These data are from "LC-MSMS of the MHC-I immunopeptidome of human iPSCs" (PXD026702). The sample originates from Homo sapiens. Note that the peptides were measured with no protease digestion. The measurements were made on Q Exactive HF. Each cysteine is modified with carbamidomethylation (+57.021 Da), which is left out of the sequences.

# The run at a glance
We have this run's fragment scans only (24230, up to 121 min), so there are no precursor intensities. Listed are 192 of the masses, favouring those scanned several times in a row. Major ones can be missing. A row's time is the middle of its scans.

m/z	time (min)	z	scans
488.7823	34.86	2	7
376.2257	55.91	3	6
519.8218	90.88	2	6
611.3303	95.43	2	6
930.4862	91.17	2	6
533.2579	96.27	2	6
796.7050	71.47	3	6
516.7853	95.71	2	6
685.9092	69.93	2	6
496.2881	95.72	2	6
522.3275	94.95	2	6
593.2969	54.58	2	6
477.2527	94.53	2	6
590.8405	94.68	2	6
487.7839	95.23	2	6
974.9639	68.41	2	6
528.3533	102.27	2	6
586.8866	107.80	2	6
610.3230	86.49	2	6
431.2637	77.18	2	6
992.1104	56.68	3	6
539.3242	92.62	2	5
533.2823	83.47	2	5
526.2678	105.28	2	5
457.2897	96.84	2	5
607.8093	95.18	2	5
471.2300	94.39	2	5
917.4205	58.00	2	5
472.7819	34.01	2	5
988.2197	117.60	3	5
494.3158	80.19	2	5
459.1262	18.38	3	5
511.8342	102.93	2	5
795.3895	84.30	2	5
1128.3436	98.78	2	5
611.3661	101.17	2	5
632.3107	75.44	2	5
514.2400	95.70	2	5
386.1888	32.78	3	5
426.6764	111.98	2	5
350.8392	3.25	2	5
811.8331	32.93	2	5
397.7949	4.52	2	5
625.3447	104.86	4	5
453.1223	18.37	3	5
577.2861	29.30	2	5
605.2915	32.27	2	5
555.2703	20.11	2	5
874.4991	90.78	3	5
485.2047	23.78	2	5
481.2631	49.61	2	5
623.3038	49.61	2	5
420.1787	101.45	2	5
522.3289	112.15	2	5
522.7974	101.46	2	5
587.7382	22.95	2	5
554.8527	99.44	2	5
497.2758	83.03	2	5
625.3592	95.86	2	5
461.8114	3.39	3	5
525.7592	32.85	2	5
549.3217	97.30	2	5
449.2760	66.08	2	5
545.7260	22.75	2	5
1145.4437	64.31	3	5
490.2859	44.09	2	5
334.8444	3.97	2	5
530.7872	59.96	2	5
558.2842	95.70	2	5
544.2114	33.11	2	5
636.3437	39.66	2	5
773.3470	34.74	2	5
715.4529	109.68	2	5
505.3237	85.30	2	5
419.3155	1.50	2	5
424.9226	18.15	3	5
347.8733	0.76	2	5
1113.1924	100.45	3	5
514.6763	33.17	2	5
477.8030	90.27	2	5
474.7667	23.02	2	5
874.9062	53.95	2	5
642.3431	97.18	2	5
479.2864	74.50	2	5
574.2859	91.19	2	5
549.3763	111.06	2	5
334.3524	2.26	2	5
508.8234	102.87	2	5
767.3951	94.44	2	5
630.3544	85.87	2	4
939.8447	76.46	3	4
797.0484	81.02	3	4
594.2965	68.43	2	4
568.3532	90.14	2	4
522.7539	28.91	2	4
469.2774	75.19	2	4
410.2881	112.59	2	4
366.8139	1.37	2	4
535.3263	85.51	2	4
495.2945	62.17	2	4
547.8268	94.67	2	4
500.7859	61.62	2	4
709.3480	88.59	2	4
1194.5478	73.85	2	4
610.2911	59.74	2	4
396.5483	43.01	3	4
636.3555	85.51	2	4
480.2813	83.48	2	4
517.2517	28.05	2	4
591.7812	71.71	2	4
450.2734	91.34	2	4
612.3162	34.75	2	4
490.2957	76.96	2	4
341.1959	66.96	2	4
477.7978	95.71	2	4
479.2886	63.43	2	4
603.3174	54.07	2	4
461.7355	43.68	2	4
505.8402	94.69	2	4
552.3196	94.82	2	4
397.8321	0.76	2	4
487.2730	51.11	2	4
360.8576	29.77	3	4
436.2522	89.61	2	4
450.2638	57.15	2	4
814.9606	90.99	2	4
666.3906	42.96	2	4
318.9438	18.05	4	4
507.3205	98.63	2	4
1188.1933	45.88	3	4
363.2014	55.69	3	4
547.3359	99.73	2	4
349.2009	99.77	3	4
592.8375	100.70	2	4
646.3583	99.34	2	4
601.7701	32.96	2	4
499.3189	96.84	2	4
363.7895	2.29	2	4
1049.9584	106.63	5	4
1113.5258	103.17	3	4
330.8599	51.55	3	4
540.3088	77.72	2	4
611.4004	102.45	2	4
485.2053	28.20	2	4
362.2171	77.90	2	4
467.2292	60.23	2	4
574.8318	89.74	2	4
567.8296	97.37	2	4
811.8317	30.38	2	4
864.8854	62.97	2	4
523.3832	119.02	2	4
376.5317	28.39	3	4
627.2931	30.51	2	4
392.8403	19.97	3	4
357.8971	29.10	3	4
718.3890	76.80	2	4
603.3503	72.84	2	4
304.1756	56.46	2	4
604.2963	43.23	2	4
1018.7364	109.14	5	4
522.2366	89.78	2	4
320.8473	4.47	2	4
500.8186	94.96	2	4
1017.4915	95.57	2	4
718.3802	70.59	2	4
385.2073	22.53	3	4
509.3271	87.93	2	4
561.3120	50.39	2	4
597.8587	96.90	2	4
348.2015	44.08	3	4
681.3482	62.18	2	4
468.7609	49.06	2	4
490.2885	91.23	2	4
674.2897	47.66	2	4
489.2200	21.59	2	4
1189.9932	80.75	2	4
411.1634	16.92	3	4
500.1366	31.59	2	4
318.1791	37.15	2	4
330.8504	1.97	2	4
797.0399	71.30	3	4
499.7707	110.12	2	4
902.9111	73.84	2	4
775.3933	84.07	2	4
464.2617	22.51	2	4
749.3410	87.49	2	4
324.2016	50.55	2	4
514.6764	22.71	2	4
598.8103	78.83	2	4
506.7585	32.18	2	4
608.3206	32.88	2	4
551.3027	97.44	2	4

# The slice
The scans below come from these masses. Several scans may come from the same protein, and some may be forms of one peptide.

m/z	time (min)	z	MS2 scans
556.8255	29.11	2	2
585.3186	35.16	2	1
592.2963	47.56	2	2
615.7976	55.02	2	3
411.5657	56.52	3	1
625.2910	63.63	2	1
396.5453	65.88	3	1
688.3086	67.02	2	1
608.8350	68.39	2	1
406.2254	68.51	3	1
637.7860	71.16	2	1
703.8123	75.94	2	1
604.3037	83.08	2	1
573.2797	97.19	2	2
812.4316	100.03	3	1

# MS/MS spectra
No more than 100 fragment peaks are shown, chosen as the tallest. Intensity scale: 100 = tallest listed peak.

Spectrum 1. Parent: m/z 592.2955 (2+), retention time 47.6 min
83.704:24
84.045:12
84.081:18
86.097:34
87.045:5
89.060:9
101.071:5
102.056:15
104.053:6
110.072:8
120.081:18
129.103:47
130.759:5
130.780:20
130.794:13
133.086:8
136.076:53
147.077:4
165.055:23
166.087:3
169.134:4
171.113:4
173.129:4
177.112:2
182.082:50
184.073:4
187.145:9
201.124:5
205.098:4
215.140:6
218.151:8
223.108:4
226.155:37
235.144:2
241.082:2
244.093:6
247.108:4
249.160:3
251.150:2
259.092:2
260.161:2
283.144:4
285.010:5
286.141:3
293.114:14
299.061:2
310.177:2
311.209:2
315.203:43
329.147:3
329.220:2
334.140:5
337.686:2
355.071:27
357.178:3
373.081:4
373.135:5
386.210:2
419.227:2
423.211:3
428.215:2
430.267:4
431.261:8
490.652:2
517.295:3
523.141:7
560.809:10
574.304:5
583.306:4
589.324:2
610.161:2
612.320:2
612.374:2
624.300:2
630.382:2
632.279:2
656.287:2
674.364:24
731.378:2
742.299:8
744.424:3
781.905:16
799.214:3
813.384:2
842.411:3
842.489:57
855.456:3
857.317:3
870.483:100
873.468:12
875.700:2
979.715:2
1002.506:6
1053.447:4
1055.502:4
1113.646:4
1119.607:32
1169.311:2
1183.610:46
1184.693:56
Fragment matches: y1 +Y (182.082) | b3 +SKL (329.220) | b4 +T (430.267) | b5 +S (517.295) | b6 +L (630.382) | b7 +N (744.424) | b8 +E (873.468) | b9 +E (1002.506) | y2-H2O (293.114) | b3-H2O (311.209) | b6-H2O (612.374) | b8-H2O (855.456) | E-H2O immonium (84.045) | K-NH3 immonium (84.081) | L/I immonium (86.097) | E immonium (102.056) | Y immonium (136.076)
Candidates, best first: {"SKLTSLNEEY": "99%"}
Protein: DNA mismatch repair protein Msh2 (MSH2, P43246)

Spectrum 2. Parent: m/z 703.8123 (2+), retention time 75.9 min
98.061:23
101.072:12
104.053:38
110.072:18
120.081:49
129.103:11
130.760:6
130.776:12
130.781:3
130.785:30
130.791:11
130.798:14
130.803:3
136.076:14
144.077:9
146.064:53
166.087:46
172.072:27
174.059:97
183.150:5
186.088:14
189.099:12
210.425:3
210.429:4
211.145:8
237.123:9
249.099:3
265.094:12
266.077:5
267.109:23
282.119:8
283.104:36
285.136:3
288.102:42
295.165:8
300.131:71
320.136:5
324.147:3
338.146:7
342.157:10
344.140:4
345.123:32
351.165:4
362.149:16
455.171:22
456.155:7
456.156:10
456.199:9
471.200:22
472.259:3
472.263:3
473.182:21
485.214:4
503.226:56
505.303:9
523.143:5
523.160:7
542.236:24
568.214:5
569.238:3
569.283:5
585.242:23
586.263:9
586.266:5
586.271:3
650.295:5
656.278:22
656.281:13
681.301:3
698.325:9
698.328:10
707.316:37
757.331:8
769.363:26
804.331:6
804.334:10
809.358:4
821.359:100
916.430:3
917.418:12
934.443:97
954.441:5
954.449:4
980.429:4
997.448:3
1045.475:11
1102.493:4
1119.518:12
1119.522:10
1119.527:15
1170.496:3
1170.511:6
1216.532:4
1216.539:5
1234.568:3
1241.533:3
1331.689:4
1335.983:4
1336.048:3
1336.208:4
Fragment matches: y1 +F (166.087) | y2 +A (237.123) | y4 +HE (503.226) | y5 +F (650.295) | y6 +G (707.316) | y7 +N (821.359) | y8 +L (934.443) | y10 +GQ (1119.522) | b1 +[Acetyl]-M (174.059) | b2 +N (288.102) | b3 +G (345.123) | b4 +Q (473.182) | b5 +L (586.266) | b7 +NG (757.331) | b10 +FHE (1170.496) | b11 +A (1241.533) | y4-H2O (485.214) | y7-NH3 (804.331) | y8-H2O (916.430) | y8-NH3 (917.418) | y9-NH3 (1045.475) | y10-NH3 (1102.493) | y11-NH3 (1216.539) | b4-H2O (455.171) | b4-NH3 (456.155) | b5-NH3 (569.238) | a1 (146.064) | int NG-CO (144.077) | int NG (172.072) | int GQ (186.088) | int HE-H2O (249.099) | int HE (267.109) | int FH (285.136) | int NGQ (300.131) | int HEA-H2O (320.136) | int HEA (338.146) | int GFH (342.157) | int NGFH (456.199) | int GFHE (471.200) | Q immonium (101.072) | M immonium (104.053) | H immonium (110.072) | F immonium (120.081)
Candidates, best first: {"[Acetyl]-MNGQLNGFHEAF": "99%"}
Protein: S-adenosylmethionine synthase isoform type-2 (MAT2A, P31153)

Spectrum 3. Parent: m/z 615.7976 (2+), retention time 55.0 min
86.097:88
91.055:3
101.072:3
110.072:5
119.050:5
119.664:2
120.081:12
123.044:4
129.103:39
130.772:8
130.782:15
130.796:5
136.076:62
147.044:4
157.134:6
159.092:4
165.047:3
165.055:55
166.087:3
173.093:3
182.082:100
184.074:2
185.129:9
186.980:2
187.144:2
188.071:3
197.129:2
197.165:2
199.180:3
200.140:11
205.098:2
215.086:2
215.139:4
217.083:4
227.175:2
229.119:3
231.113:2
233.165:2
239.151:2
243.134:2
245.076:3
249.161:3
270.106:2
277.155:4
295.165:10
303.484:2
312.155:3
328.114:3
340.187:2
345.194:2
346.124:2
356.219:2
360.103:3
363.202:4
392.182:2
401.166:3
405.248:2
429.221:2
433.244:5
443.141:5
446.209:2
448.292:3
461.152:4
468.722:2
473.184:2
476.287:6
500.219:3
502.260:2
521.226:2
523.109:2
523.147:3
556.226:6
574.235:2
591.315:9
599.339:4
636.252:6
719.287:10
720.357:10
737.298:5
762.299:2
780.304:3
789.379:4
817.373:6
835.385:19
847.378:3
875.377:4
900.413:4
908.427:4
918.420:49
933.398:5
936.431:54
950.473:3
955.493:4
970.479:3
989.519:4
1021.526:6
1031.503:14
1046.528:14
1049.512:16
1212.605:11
Fragment matches: y1 +Y (182.082) | y2 +I (295.165) | b2 +AK (200.140) | b3 +Y (363.202) | b4 +L (476.287) | b5 +D (591.315) | b6 +E (720.357) | b7 +D (835.385) | b8 +T (936.431) | b8++ (468.722) | b9 +I (1049.512) | y2-H2O (277.155) | y6-H2O (737.298) | b3-H2O (345.194) | b7-H2O (817.373) | b8-H2O (918.420) | b9-H2O (1031.503) | a4 (448.292) | a9 (1021.526) | int TI-CO (187.144) | int TI-H2O (197.129) | int TI (215.139) | int DT (217.083) | int LD (229.119) | int DE (245.076) | int EDT-H2O (328.114) | int EDT (346.124) | int DED (360.103) | int YLD (392.182) | int KYL (405.248) | int DEDT (461.152) | int YLDE (521.226) | L/I immonium (86.097) | Y immonium (136.076)
Candidates, best first: {"AKYLDEDTIY": "99%"}
Protein: S-adenosylmethionine synthase isoform type-2 (MAT2A, P31153)

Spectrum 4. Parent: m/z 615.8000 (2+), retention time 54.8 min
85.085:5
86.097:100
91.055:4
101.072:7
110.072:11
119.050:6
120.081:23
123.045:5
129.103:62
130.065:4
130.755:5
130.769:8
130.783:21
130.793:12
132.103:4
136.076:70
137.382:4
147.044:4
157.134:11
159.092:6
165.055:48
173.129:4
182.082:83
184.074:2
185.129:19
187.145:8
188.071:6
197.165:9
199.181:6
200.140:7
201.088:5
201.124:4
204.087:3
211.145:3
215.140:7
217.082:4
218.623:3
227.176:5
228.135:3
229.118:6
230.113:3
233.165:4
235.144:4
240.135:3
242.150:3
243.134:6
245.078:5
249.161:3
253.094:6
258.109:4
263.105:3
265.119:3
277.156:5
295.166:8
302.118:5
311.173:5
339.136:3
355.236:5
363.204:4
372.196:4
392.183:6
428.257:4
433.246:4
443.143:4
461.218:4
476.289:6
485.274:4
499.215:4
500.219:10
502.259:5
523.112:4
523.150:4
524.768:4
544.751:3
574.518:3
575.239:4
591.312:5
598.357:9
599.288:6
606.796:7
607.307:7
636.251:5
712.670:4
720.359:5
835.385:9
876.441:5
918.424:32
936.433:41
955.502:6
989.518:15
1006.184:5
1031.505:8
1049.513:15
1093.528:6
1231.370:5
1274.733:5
The same precursor as scan 3 and at about the same time. The peaks in common include scan 3's b4, b5, b6, b7, b8, b9, y1 and y2.
Fragment matches: y1 +Y (182.082) | y2 +I (295.166) | b2 +AK (200.140) | b3 +Y (363.204) | b4 +L (476.289) | b5 +D (591.312) | b6 +E (720.359) | b7 +D (835.385) | b8 +T (936.433) | b9 +I (1049.513) | y2-H2O (277.156) | b8-H2O (918.424) | b9-H2O (1031.505) | precursor-H2O++ (606.796) | int TI-CO (187.145) | int LD-CO (201.124) | int TI (215.140) | int DT (217.082) | int LD (229.118) | int DE (245.078) | int YLD (392.183) | L/I immonium (86.097) | Y immonium (136.076)
Candidates, best first: {"AKYLDEDTIY": "99%"}
Protein: S-adenosylmethionine synthase isoform type-2 (MAT2A, P31153)

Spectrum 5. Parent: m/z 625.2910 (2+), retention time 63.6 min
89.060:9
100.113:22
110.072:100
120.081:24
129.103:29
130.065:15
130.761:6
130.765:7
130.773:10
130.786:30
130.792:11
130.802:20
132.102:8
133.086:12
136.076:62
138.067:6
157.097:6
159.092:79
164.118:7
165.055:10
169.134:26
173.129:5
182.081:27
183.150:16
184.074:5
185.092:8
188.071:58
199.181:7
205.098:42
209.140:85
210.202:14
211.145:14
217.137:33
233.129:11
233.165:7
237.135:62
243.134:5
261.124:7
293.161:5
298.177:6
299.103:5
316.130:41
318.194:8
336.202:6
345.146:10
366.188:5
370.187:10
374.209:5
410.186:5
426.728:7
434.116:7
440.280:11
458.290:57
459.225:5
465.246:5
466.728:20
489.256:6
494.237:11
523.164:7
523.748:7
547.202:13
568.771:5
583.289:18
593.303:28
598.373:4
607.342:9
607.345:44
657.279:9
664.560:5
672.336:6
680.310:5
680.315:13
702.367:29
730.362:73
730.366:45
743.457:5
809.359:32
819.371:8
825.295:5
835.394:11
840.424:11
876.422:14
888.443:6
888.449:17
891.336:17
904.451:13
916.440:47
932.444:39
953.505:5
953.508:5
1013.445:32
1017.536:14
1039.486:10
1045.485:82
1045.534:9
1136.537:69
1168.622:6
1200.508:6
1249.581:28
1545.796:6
Fragment matches: y1 +W (205.098) | y4 +HWE (657.279) | y7 +VEQ (1013.445) | b2 +HV (237.135) | b3 +V (336.202) | b4 +E (465.246) | b4++ (233.129) | b5 +Q (593.303) | b6 +H (730.362) | b7 +W (916.440) | b8 +E (1045.485) | y2-H2O (316.130) | b3-H2O (318.194) | a2 (209.140) | a6 (702.367) | a7 (888.449) | precursor (1249.581) | int VEQH (494.237) | H immonium (110.072) | W immonium (159.092)
Candidates, best first: {"HVVEQHWEW": "99%"}
Protein: Intraflagellar transport protein 80 homolog (IFT80, Q9P2H3)
Probably mixed in: LPYNNKSDIW [z=2] - b2 (211.145) | b3 (374.209) | y7 (876.422) | b8 (932.444) | y8 (1039.486) | b9 (1045.534) | y9 (1136.537)

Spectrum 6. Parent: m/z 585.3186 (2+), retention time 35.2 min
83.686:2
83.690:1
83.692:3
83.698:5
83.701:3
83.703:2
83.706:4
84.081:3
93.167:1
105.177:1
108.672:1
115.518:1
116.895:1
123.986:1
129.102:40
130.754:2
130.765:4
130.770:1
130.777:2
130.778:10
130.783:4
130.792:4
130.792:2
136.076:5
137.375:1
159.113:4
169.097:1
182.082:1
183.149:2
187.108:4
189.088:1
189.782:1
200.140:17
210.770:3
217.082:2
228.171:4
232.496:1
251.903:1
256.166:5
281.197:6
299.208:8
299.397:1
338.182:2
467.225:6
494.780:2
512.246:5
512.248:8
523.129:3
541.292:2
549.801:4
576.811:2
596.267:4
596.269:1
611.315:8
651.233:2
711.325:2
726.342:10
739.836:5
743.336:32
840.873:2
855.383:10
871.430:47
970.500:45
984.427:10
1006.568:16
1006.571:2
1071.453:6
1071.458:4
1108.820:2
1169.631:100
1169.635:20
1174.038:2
Fragment matches: y1 +Y (182.082) | y2 +R (338.182) | y3 +E (467.225) | y4 +E (596.267) | y5 +F (743.336) | y6 +K (871.430) | y7 +V (970.500) | y8++ +K (549.801) | b2 +AK (200.140) | b3 +V (299.208) | b8++ (494.780) | y8-NH3++ (541.292) | b3-H2O (281.197) | precursor-NH3++ (576.811) | precursor (1169.631) | K-NH3 immonium (84.081) | Y immonium (136.076)
Candidates, best first: {"AKVKFEERY": "99%"}
Protein: Large ribosomal subunit protein eL27 (RPL27, P61353)
Probably mixed in: VSEEDVSSRY [z=2] - b2 (187.108) | y4 (512.246) | y5 (611.315) | y6 (726.342) | y7 (855.383) | y8 (984.427) | y9 (1071.458)

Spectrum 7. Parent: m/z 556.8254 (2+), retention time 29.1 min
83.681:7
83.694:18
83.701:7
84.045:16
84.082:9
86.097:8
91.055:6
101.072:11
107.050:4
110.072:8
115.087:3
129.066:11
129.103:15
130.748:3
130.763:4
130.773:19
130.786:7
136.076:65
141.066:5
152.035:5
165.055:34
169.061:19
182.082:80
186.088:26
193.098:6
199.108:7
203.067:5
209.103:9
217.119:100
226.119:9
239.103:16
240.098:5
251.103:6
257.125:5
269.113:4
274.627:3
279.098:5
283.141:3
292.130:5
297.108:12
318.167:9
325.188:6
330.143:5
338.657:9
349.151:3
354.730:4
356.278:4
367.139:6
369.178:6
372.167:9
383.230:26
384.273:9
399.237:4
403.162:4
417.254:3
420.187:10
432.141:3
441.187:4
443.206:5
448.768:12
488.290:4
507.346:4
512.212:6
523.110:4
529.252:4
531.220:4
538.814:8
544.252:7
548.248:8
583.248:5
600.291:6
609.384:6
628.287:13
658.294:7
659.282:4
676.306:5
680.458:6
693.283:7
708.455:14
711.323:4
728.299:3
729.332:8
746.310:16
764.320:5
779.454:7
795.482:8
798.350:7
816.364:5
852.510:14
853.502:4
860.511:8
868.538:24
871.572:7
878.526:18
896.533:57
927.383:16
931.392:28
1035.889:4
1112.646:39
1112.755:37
Fragment matches: y2 +PT (217.119) | y3 +T (318.167) | b3 +RKV (384.273) | b5 +PQ (609.384) | b6 +V (708.455) | b6++ (354.730) | b7 +S (795.482) | b8 +T (896.533) | b8++ (448.768) | y2-H2O (199.108) | b8-H2O (878.526) | b9-H2O++ (488.290) | a3 (356.278) | a6 (680.458) | a8 (868.538) | precursor (1112.646) | int VPQ (325.188) | Q-NH3 immonium (84.045) | K-NH3 immonium (84.082) | Q immonium (101.072)
Candidates, best first: {"RKVPQVSTPT": "98%"}
Protein: Albumin (ALB, P02769, Bos taurus), a common contaminant
Probably mixed in: GQYAHATSDY [z=2] - y1 (182.082) | b2 (186.088) | y2 (297.108) | b3 (349.151) | b4 (420.187) | b6 (628.287) | y6 (693.283) | b7 (729.332) | y7 (764.320) | b8 (816.364) | y8 (927.383) | b9 (931.392)

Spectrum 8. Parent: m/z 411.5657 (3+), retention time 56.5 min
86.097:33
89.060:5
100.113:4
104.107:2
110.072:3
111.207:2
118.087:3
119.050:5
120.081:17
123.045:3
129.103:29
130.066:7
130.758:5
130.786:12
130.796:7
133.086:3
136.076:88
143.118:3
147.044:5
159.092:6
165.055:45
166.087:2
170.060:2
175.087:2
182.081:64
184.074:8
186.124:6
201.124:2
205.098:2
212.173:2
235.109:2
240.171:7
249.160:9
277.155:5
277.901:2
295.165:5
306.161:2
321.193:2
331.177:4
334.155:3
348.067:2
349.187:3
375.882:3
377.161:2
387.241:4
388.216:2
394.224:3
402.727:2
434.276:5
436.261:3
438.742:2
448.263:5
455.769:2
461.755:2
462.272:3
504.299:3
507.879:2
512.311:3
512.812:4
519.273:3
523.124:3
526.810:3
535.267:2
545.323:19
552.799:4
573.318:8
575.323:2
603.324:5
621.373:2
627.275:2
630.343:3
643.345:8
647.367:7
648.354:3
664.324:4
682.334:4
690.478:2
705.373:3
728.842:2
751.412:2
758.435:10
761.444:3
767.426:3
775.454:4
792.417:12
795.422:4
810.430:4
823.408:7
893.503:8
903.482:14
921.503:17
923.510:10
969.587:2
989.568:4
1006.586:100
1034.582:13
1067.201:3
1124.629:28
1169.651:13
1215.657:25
Fragment matches: y1 +Y (182.081) | y2 +L (295.165) | y5 +GKY (643.345) | y8++ +KFW (552.799) | b2++ +KK (129.103) | b5 +FWG (647.367) | y2-H2O (277.155) | b2-NH3 (240.171) | b3-NH3 (387.241) | b4-NH3 (573.318) | b5-NH3 (630.343) | b6-NH3 (758.435) | b7-NH3 (921.503) | b8-NH3 (1034.582) | int GKY (349.187) | int GKYL (462.272) | int KFWG (519.273) | int WGKY (535.267) | L/I immonium (86.097) | F immonium (120.081) | Y immonium (136.076) | W immonium (159.092)
Candidates, best first: {"KKFWGKYLY": "99%"}
Protein: Albumin (ALB, P02769, Bos taurus), a common contaminant

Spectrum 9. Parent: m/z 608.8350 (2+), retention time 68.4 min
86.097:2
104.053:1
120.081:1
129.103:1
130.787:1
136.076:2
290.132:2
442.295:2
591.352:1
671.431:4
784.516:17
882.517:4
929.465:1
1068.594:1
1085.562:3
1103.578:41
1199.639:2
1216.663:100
Fragment matches: y6 (784.516) | b7 (929.465) | b8 +R (1085.562) | y7-NH3 (882.517) | y8-NH3 (1068.594) | a2 (290.132) | precursor (1216.663) | L/I immonium (86.097) | M immonium (104.053)
Candidates, best first: {"MWDQRLVRL": "90%"}
Protein: Rho GTPase-activating protein 11A (ARHGAP11A, Q6P4F7)

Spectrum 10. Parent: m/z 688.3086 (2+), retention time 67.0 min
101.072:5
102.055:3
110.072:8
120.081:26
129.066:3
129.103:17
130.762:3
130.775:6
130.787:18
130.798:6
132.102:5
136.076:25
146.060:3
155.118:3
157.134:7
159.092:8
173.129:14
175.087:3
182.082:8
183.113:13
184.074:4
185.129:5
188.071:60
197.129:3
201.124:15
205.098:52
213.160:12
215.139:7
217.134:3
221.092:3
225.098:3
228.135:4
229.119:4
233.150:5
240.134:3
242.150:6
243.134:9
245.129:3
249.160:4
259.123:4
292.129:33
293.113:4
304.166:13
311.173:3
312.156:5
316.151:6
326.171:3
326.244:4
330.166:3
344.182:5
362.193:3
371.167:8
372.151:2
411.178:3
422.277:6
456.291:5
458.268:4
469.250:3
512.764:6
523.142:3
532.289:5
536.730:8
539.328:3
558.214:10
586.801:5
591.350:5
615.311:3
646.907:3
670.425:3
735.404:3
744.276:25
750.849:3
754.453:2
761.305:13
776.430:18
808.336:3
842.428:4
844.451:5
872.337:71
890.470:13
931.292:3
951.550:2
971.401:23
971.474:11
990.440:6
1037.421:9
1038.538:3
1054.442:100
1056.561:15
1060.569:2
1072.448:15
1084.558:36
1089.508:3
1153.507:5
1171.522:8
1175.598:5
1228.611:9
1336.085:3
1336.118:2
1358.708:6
Fragment matches: y1 +W (205.098) | y2 +V (304.166) | b2 +HS (225.098) | b3 +W (411.178) | b4 +M[Oxidation] (558.214) | b6 +EG (744.276) | b7 +Q (872.337) | b8 +V (971.401) | b9 +T (1072.448) | b9++ (536.730) | b10 +V (1171.522) | y5-NH3 (615.311) | b7-CH4SO (808.336) | b9-H2O (1054.442) | b10-H2O (1153.507) | Q immonium (101.072) | E immonium (102.055) | H immonium (110.072) | W immonium (159.092)
Candidates, best first: {"HSWM[Oxidation]EGQVTVW": "99%"}
Protein: Zinc finger protein 395 (ZNF395, Q9H8N7)

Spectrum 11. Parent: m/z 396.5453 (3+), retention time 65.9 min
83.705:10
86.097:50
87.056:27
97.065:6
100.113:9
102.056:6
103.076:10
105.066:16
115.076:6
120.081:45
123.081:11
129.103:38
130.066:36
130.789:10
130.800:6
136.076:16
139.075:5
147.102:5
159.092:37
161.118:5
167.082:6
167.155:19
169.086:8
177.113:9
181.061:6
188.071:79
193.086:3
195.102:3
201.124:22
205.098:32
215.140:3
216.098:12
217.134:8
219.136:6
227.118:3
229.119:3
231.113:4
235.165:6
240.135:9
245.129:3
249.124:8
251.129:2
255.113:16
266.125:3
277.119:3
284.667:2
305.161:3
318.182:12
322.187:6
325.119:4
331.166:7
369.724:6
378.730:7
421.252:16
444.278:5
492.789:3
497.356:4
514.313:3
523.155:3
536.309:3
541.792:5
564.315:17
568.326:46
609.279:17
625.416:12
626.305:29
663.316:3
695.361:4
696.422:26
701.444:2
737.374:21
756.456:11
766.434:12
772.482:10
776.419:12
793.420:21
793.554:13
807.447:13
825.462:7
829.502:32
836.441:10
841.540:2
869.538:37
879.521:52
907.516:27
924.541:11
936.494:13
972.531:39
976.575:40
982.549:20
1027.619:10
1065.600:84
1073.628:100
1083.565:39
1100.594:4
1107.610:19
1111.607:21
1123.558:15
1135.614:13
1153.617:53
Fragment matches: y2 +RF (322.187) | y3 +V (421.252) | y4 +F (568.326) | y4++ (284.667) | y5 +K (696.422) | y6 +E (825.462) | y7 +F (972.531) | y8 +Q (1100.594) | b2 +SQ (216.098) | y2-NH3 (305.161) | y6-H2O (807.447) | y8-NH3 (1083.565) | y8-H2O++ (541.792) | E immonium (102.056) | F immonium (120.081)
Candidates, best first: {"SQFEKFVRF": "99%"}
Protein: Kynurenine--oxoglutarate transaminase 3 (KYAT3, Q6YP21)

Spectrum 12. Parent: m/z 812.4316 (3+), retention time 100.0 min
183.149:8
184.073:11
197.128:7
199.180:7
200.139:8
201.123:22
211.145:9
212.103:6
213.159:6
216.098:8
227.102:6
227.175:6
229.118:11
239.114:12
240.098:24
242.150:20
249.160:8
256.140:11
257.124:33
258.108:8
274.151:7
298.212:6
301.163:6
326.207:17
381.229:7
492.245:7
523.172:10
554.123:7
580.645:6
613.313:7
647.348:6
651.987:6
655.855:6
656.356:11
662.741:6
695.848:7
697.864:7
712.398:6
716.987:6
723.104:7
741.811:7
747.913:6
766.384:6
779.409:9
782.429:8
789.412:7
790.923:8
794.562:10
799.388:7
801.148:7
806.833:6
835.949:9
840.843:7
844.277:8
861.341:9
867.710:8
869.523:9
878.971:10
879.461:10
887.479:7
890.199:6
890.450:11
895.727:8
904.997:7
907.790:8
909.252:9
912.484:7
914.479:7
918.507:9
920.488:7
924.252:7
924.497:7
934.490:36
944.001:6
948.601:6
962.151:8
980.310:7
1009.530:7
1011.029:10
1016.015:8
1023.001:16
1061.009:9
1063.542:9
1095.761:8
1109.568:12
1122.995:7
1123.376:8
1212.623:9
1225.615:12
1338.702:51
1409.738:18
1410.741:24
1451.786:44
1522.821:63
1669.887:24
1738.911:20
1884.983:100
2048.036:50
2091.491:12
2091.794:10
Fragment matches: b2 +DL (229.118) | b11 (1225.615) | b11++ (613.313) | b12 +L (1338.702) | b13 +I (1451.786) | b14 +A (1522.821) | b15 +F (1669.887) | b16++ +S (878.971) | b17 +Q (1884.983) | b18 +Y (2048.036) | y2-H2O (257.124) | y2-NH3 (258.108) | b16-H2O (1738.911) | b17-NH3++ (934.490) | b18-NH3++ (1016.015) | a2 (201.123) | int LIA (298.212) | int SQYL (492.245)
Candidates, best first: {"DLGEEHFKGLVLIAFSQYLQQ": "90%"}
Protein: Albumin (ALB, P02769, Bos taurus), a common contaminant

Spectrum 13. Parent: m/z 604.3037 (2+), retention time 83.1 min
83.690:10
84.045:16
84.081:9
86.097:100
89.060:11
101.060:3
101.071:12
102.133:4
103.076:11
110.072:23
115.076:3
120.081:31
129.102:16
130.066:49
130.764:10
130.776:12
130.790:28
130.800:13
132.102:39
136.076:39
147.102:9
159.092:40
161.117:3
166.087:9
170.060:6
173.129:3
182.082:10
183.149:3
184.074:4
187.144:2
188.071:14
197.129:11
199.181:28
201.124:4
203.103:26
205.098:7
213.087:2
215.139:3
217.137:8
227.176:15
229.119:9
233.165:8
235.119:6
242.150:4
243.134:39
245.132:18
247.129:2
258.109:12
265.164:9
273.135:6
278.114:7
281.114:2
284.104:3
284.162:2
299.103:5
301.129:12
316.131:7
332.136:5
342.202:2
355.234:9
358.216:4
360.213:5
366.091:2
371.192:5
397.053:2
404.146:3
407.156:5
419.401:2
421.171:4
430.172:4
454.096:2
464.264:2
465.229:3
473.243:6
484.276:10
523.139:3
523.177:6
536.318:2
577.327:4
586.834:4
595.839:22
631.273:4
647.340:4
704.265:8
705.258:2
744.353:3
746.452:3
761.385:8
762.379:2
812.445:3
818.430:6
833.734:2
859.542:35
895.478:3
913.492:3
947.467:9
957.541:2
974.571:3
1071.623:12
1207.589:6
Fragment matches: y1 +L (132.102) | b2 +LL (227.176) | b3 +Q (355.234) | b4 +E (484.276) | b5 +Y (647.340) | b6 +N (761.385) | b7 +W (947.467) | y2-H2O (243.134) | b6-NH3 (744.353) | a2 (199.181) | int LQE (371.192) | int EYN (407.156) | int QEY (421.171) | int NWE (430.172) | E-H2O immonium (84.045) | L/I immonium (86.097) | Q immonium (101.071) | Y immonium (136.076) | W immonium (159.092)
Candidates, best first: {"LLQEYNWEL": "99%"}
Protein: Glutamate decarboxylase 2 (GAD2, Q05329)

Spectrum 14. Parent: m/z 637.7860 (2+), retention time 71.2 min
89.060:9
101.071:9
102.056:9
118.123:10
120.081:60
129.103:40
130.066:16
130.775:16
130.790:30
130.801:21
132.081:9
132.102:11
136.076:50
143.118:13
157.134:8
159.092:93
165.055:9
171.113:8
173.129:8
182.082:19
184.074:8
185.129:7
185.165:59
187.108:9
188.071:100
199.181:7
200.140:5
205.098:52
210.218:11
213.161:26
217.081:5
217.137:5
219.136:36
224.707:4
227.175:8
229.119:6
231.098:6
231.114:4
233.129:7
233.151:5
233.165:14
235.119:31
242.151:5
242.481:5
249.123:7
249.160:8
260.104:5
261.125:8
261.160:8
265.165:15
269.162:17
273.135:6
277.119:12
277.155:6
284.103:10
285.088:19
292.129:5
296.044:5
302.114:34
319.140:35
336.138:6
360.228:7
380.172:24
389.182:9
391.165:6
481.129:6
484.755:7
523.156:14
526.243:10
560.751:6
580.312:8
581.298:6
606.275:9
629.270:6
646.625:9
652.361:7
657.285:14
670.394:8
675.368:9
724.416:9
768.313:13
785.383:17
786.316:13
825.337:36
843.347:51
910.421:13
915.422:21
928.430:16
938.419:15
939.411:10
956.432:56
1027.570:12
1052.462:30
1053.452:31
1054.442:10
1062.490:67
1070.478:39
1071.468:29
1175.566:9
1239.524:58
Fragment matches: y1 +W (205.098) | y2 +N (319.140) | b2 +HP (235.119) | b4 +YQ (526.243) | b5 +M (657.285) | b6 +E (786.316) | b7 +G (843.347) | b8 +L (956.432) | b9 +N (1070.478) | y2-NH3 (302.114) | b3-H2O (380.172) | b6-H2O (768.313) | b7-H2O (825.337) | b8-H2O (938.419) | b8-NH3 (939.411) | b9-H2O (1052.462) | b9-NH3 (1053.452) | a8 (928.430) | precursor-NH3++ (629.270) | int PYQ (389.182) | Q immonium (101.071) | E immonium (102.056) | Y immonium (136.076) | W immonium (159.092)
Candidates, best first: {"HPYQMEGLNW": "99%"}
Protein: Chromodomain-helicase-DNA-binding protein 4 (CHD4, Q14839)

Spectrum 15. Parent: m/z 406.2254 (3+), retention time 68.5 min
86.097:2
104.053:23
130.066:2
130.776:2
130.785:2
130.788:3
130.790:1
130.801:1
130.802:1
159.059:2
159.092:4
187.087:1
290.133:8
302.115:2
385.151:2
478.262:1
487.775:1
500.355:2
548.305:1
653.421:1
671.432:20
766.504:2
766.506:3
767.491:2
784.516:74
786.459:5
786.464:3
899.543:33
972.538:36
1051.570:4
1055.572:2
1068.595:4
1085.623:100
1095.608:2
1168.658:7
Fragment matches: y4 (500.355) | y6 +QR (784.516) | y7 +D (899.543) | y8 +W (1085.623) | y6-NH3 (767.491) | y8-NH3 (1068.595) | a2 (290.133) | int WD (302.115) | L/I immonium (86.097) | M immonium (104.053) | W immonium (159.092)
Candidates, best first: {"MWDQRLVRL": "99%"}
Protein: Rho GTPase-activating protein 11A (ARHGAP11A, Q6P4F7)

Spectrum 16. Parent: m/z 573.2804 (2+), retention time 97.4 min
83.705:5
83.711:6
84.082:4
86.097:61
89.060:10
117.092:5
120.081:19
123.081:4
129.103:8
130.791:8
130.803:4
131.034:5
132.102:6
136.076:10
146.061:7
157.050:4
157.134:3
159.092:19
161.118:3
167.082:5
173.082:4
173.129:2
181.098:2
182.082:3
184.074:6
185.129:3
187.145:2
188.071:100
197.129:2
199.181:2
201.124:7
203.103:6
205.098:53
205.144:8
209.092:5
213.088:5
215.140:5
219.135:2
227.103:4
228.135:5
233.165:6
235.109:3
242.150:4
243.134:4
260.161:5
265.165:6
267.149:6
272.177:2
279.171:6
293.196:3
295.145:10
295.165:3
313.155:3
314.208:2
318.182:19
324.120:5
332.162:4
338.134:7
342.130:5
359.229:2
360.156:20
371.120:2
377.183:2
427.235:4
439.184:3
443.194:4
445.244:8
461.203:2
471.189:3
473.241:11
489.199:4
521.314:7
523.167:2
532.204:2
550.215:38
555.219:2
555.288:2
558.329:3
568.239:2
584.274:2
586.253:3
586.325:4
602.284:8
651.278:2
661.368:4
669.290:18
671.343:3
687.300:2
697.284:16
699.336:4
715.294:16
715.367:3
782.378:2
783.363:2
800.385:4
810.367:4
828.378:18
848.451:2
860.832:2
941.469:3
Fragment matches: y1 +W (205.098) | y2 +L (318.182) | b2 +EP (227.103) | b6 (715.294) | b7 +I (828.378) | b8 +L (941.469) | b2-H2O (209.092) | b3-H2O (338.134) | b5-H2O (550.215) | b6-H2O (697.284) | b7-H2O (810.367) | a6 (687.300) | a7 (800.385) | int EPD-H2O (324.120) | int EPD (342.130) | int PDF (360.156) | int PEPD (439.184) | int PDFI (473.241) | int EPDF (489.199) | int PEPDF (586.253) | int PDFIL (586.325) | int PEPDFI (699.336) | L/I immonium (86.097) | F immonium (120.081) | W immonium (159.092)
Candidates, best first: {"EPEPDFILW": "98%"}
Protein: Acid sphingomyelinase-like phosphodiesterase 3b (SMPDL3B, Q92485)

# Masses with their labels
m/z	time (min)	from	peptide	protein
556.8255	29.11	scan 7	RKVPQVSTPT	ALB of Bos taurus, a contaminant
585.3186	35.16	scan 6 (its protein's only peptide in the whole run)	AKVKFEERY	RPL27 (rests on one peptide)
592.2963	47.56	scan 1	SKLTSLNEEY	MSH2
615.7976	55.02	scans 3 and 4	AKYLDEDTIY	MAT2A
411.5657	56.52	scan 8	KKFWGKYLY	ALB of Bos taurus, a contaminant
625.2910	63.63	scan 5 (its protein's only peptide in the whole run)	HVVEQHWEW	IFT80 (rests on one peptide)
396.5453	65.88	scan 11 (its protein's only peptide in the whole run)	SQFEKFVRF	KYAT3 (rests on one peptide)
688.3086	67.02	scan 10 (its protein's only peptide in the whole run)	HSWM[Oxidation]EGQVTVW	ZNF395 (rests on one peptide)
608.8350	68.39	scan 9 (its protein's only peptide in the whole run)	MWDQRLVRL	ARHGAP11A (rests on one peptide)
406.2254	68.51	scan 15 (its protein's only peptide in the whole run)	MWDQRLVRL	ARHGAP11A (rests on one peptide)
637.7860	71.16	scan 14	HPYQMEGLNW	CHD4
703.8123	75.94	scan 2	[Acetyl]-MNGQLNGFHEAF	MAT2A
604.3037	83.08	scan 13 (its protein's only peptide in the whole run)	LLQEYNWEL	GAD2 (rests on one peptide)
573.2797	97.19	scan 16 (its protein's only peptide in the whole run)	EPEPDFILW	SMPDL3B (rests on one peptide)
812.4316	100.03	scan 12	DLGEEHFKGLVLIAFSQYLQQ	ALB of Bos taurus, a contaminant

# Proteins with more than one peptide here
- Scans 2, 3 and 4: 2 peptides of S-adenosylmethionine synthase isoform type-2 (MAT2A, P31153). These scans cover residues 1-12 and 233-242 of its 395 residues.
- Scans 7, 8 and 12: 3 peptides of Albumin (ALB, P02769, Bos taurus), a common contaminant. These scans cover residues 37-57, 155-163 and 436-445 of its 607 residues.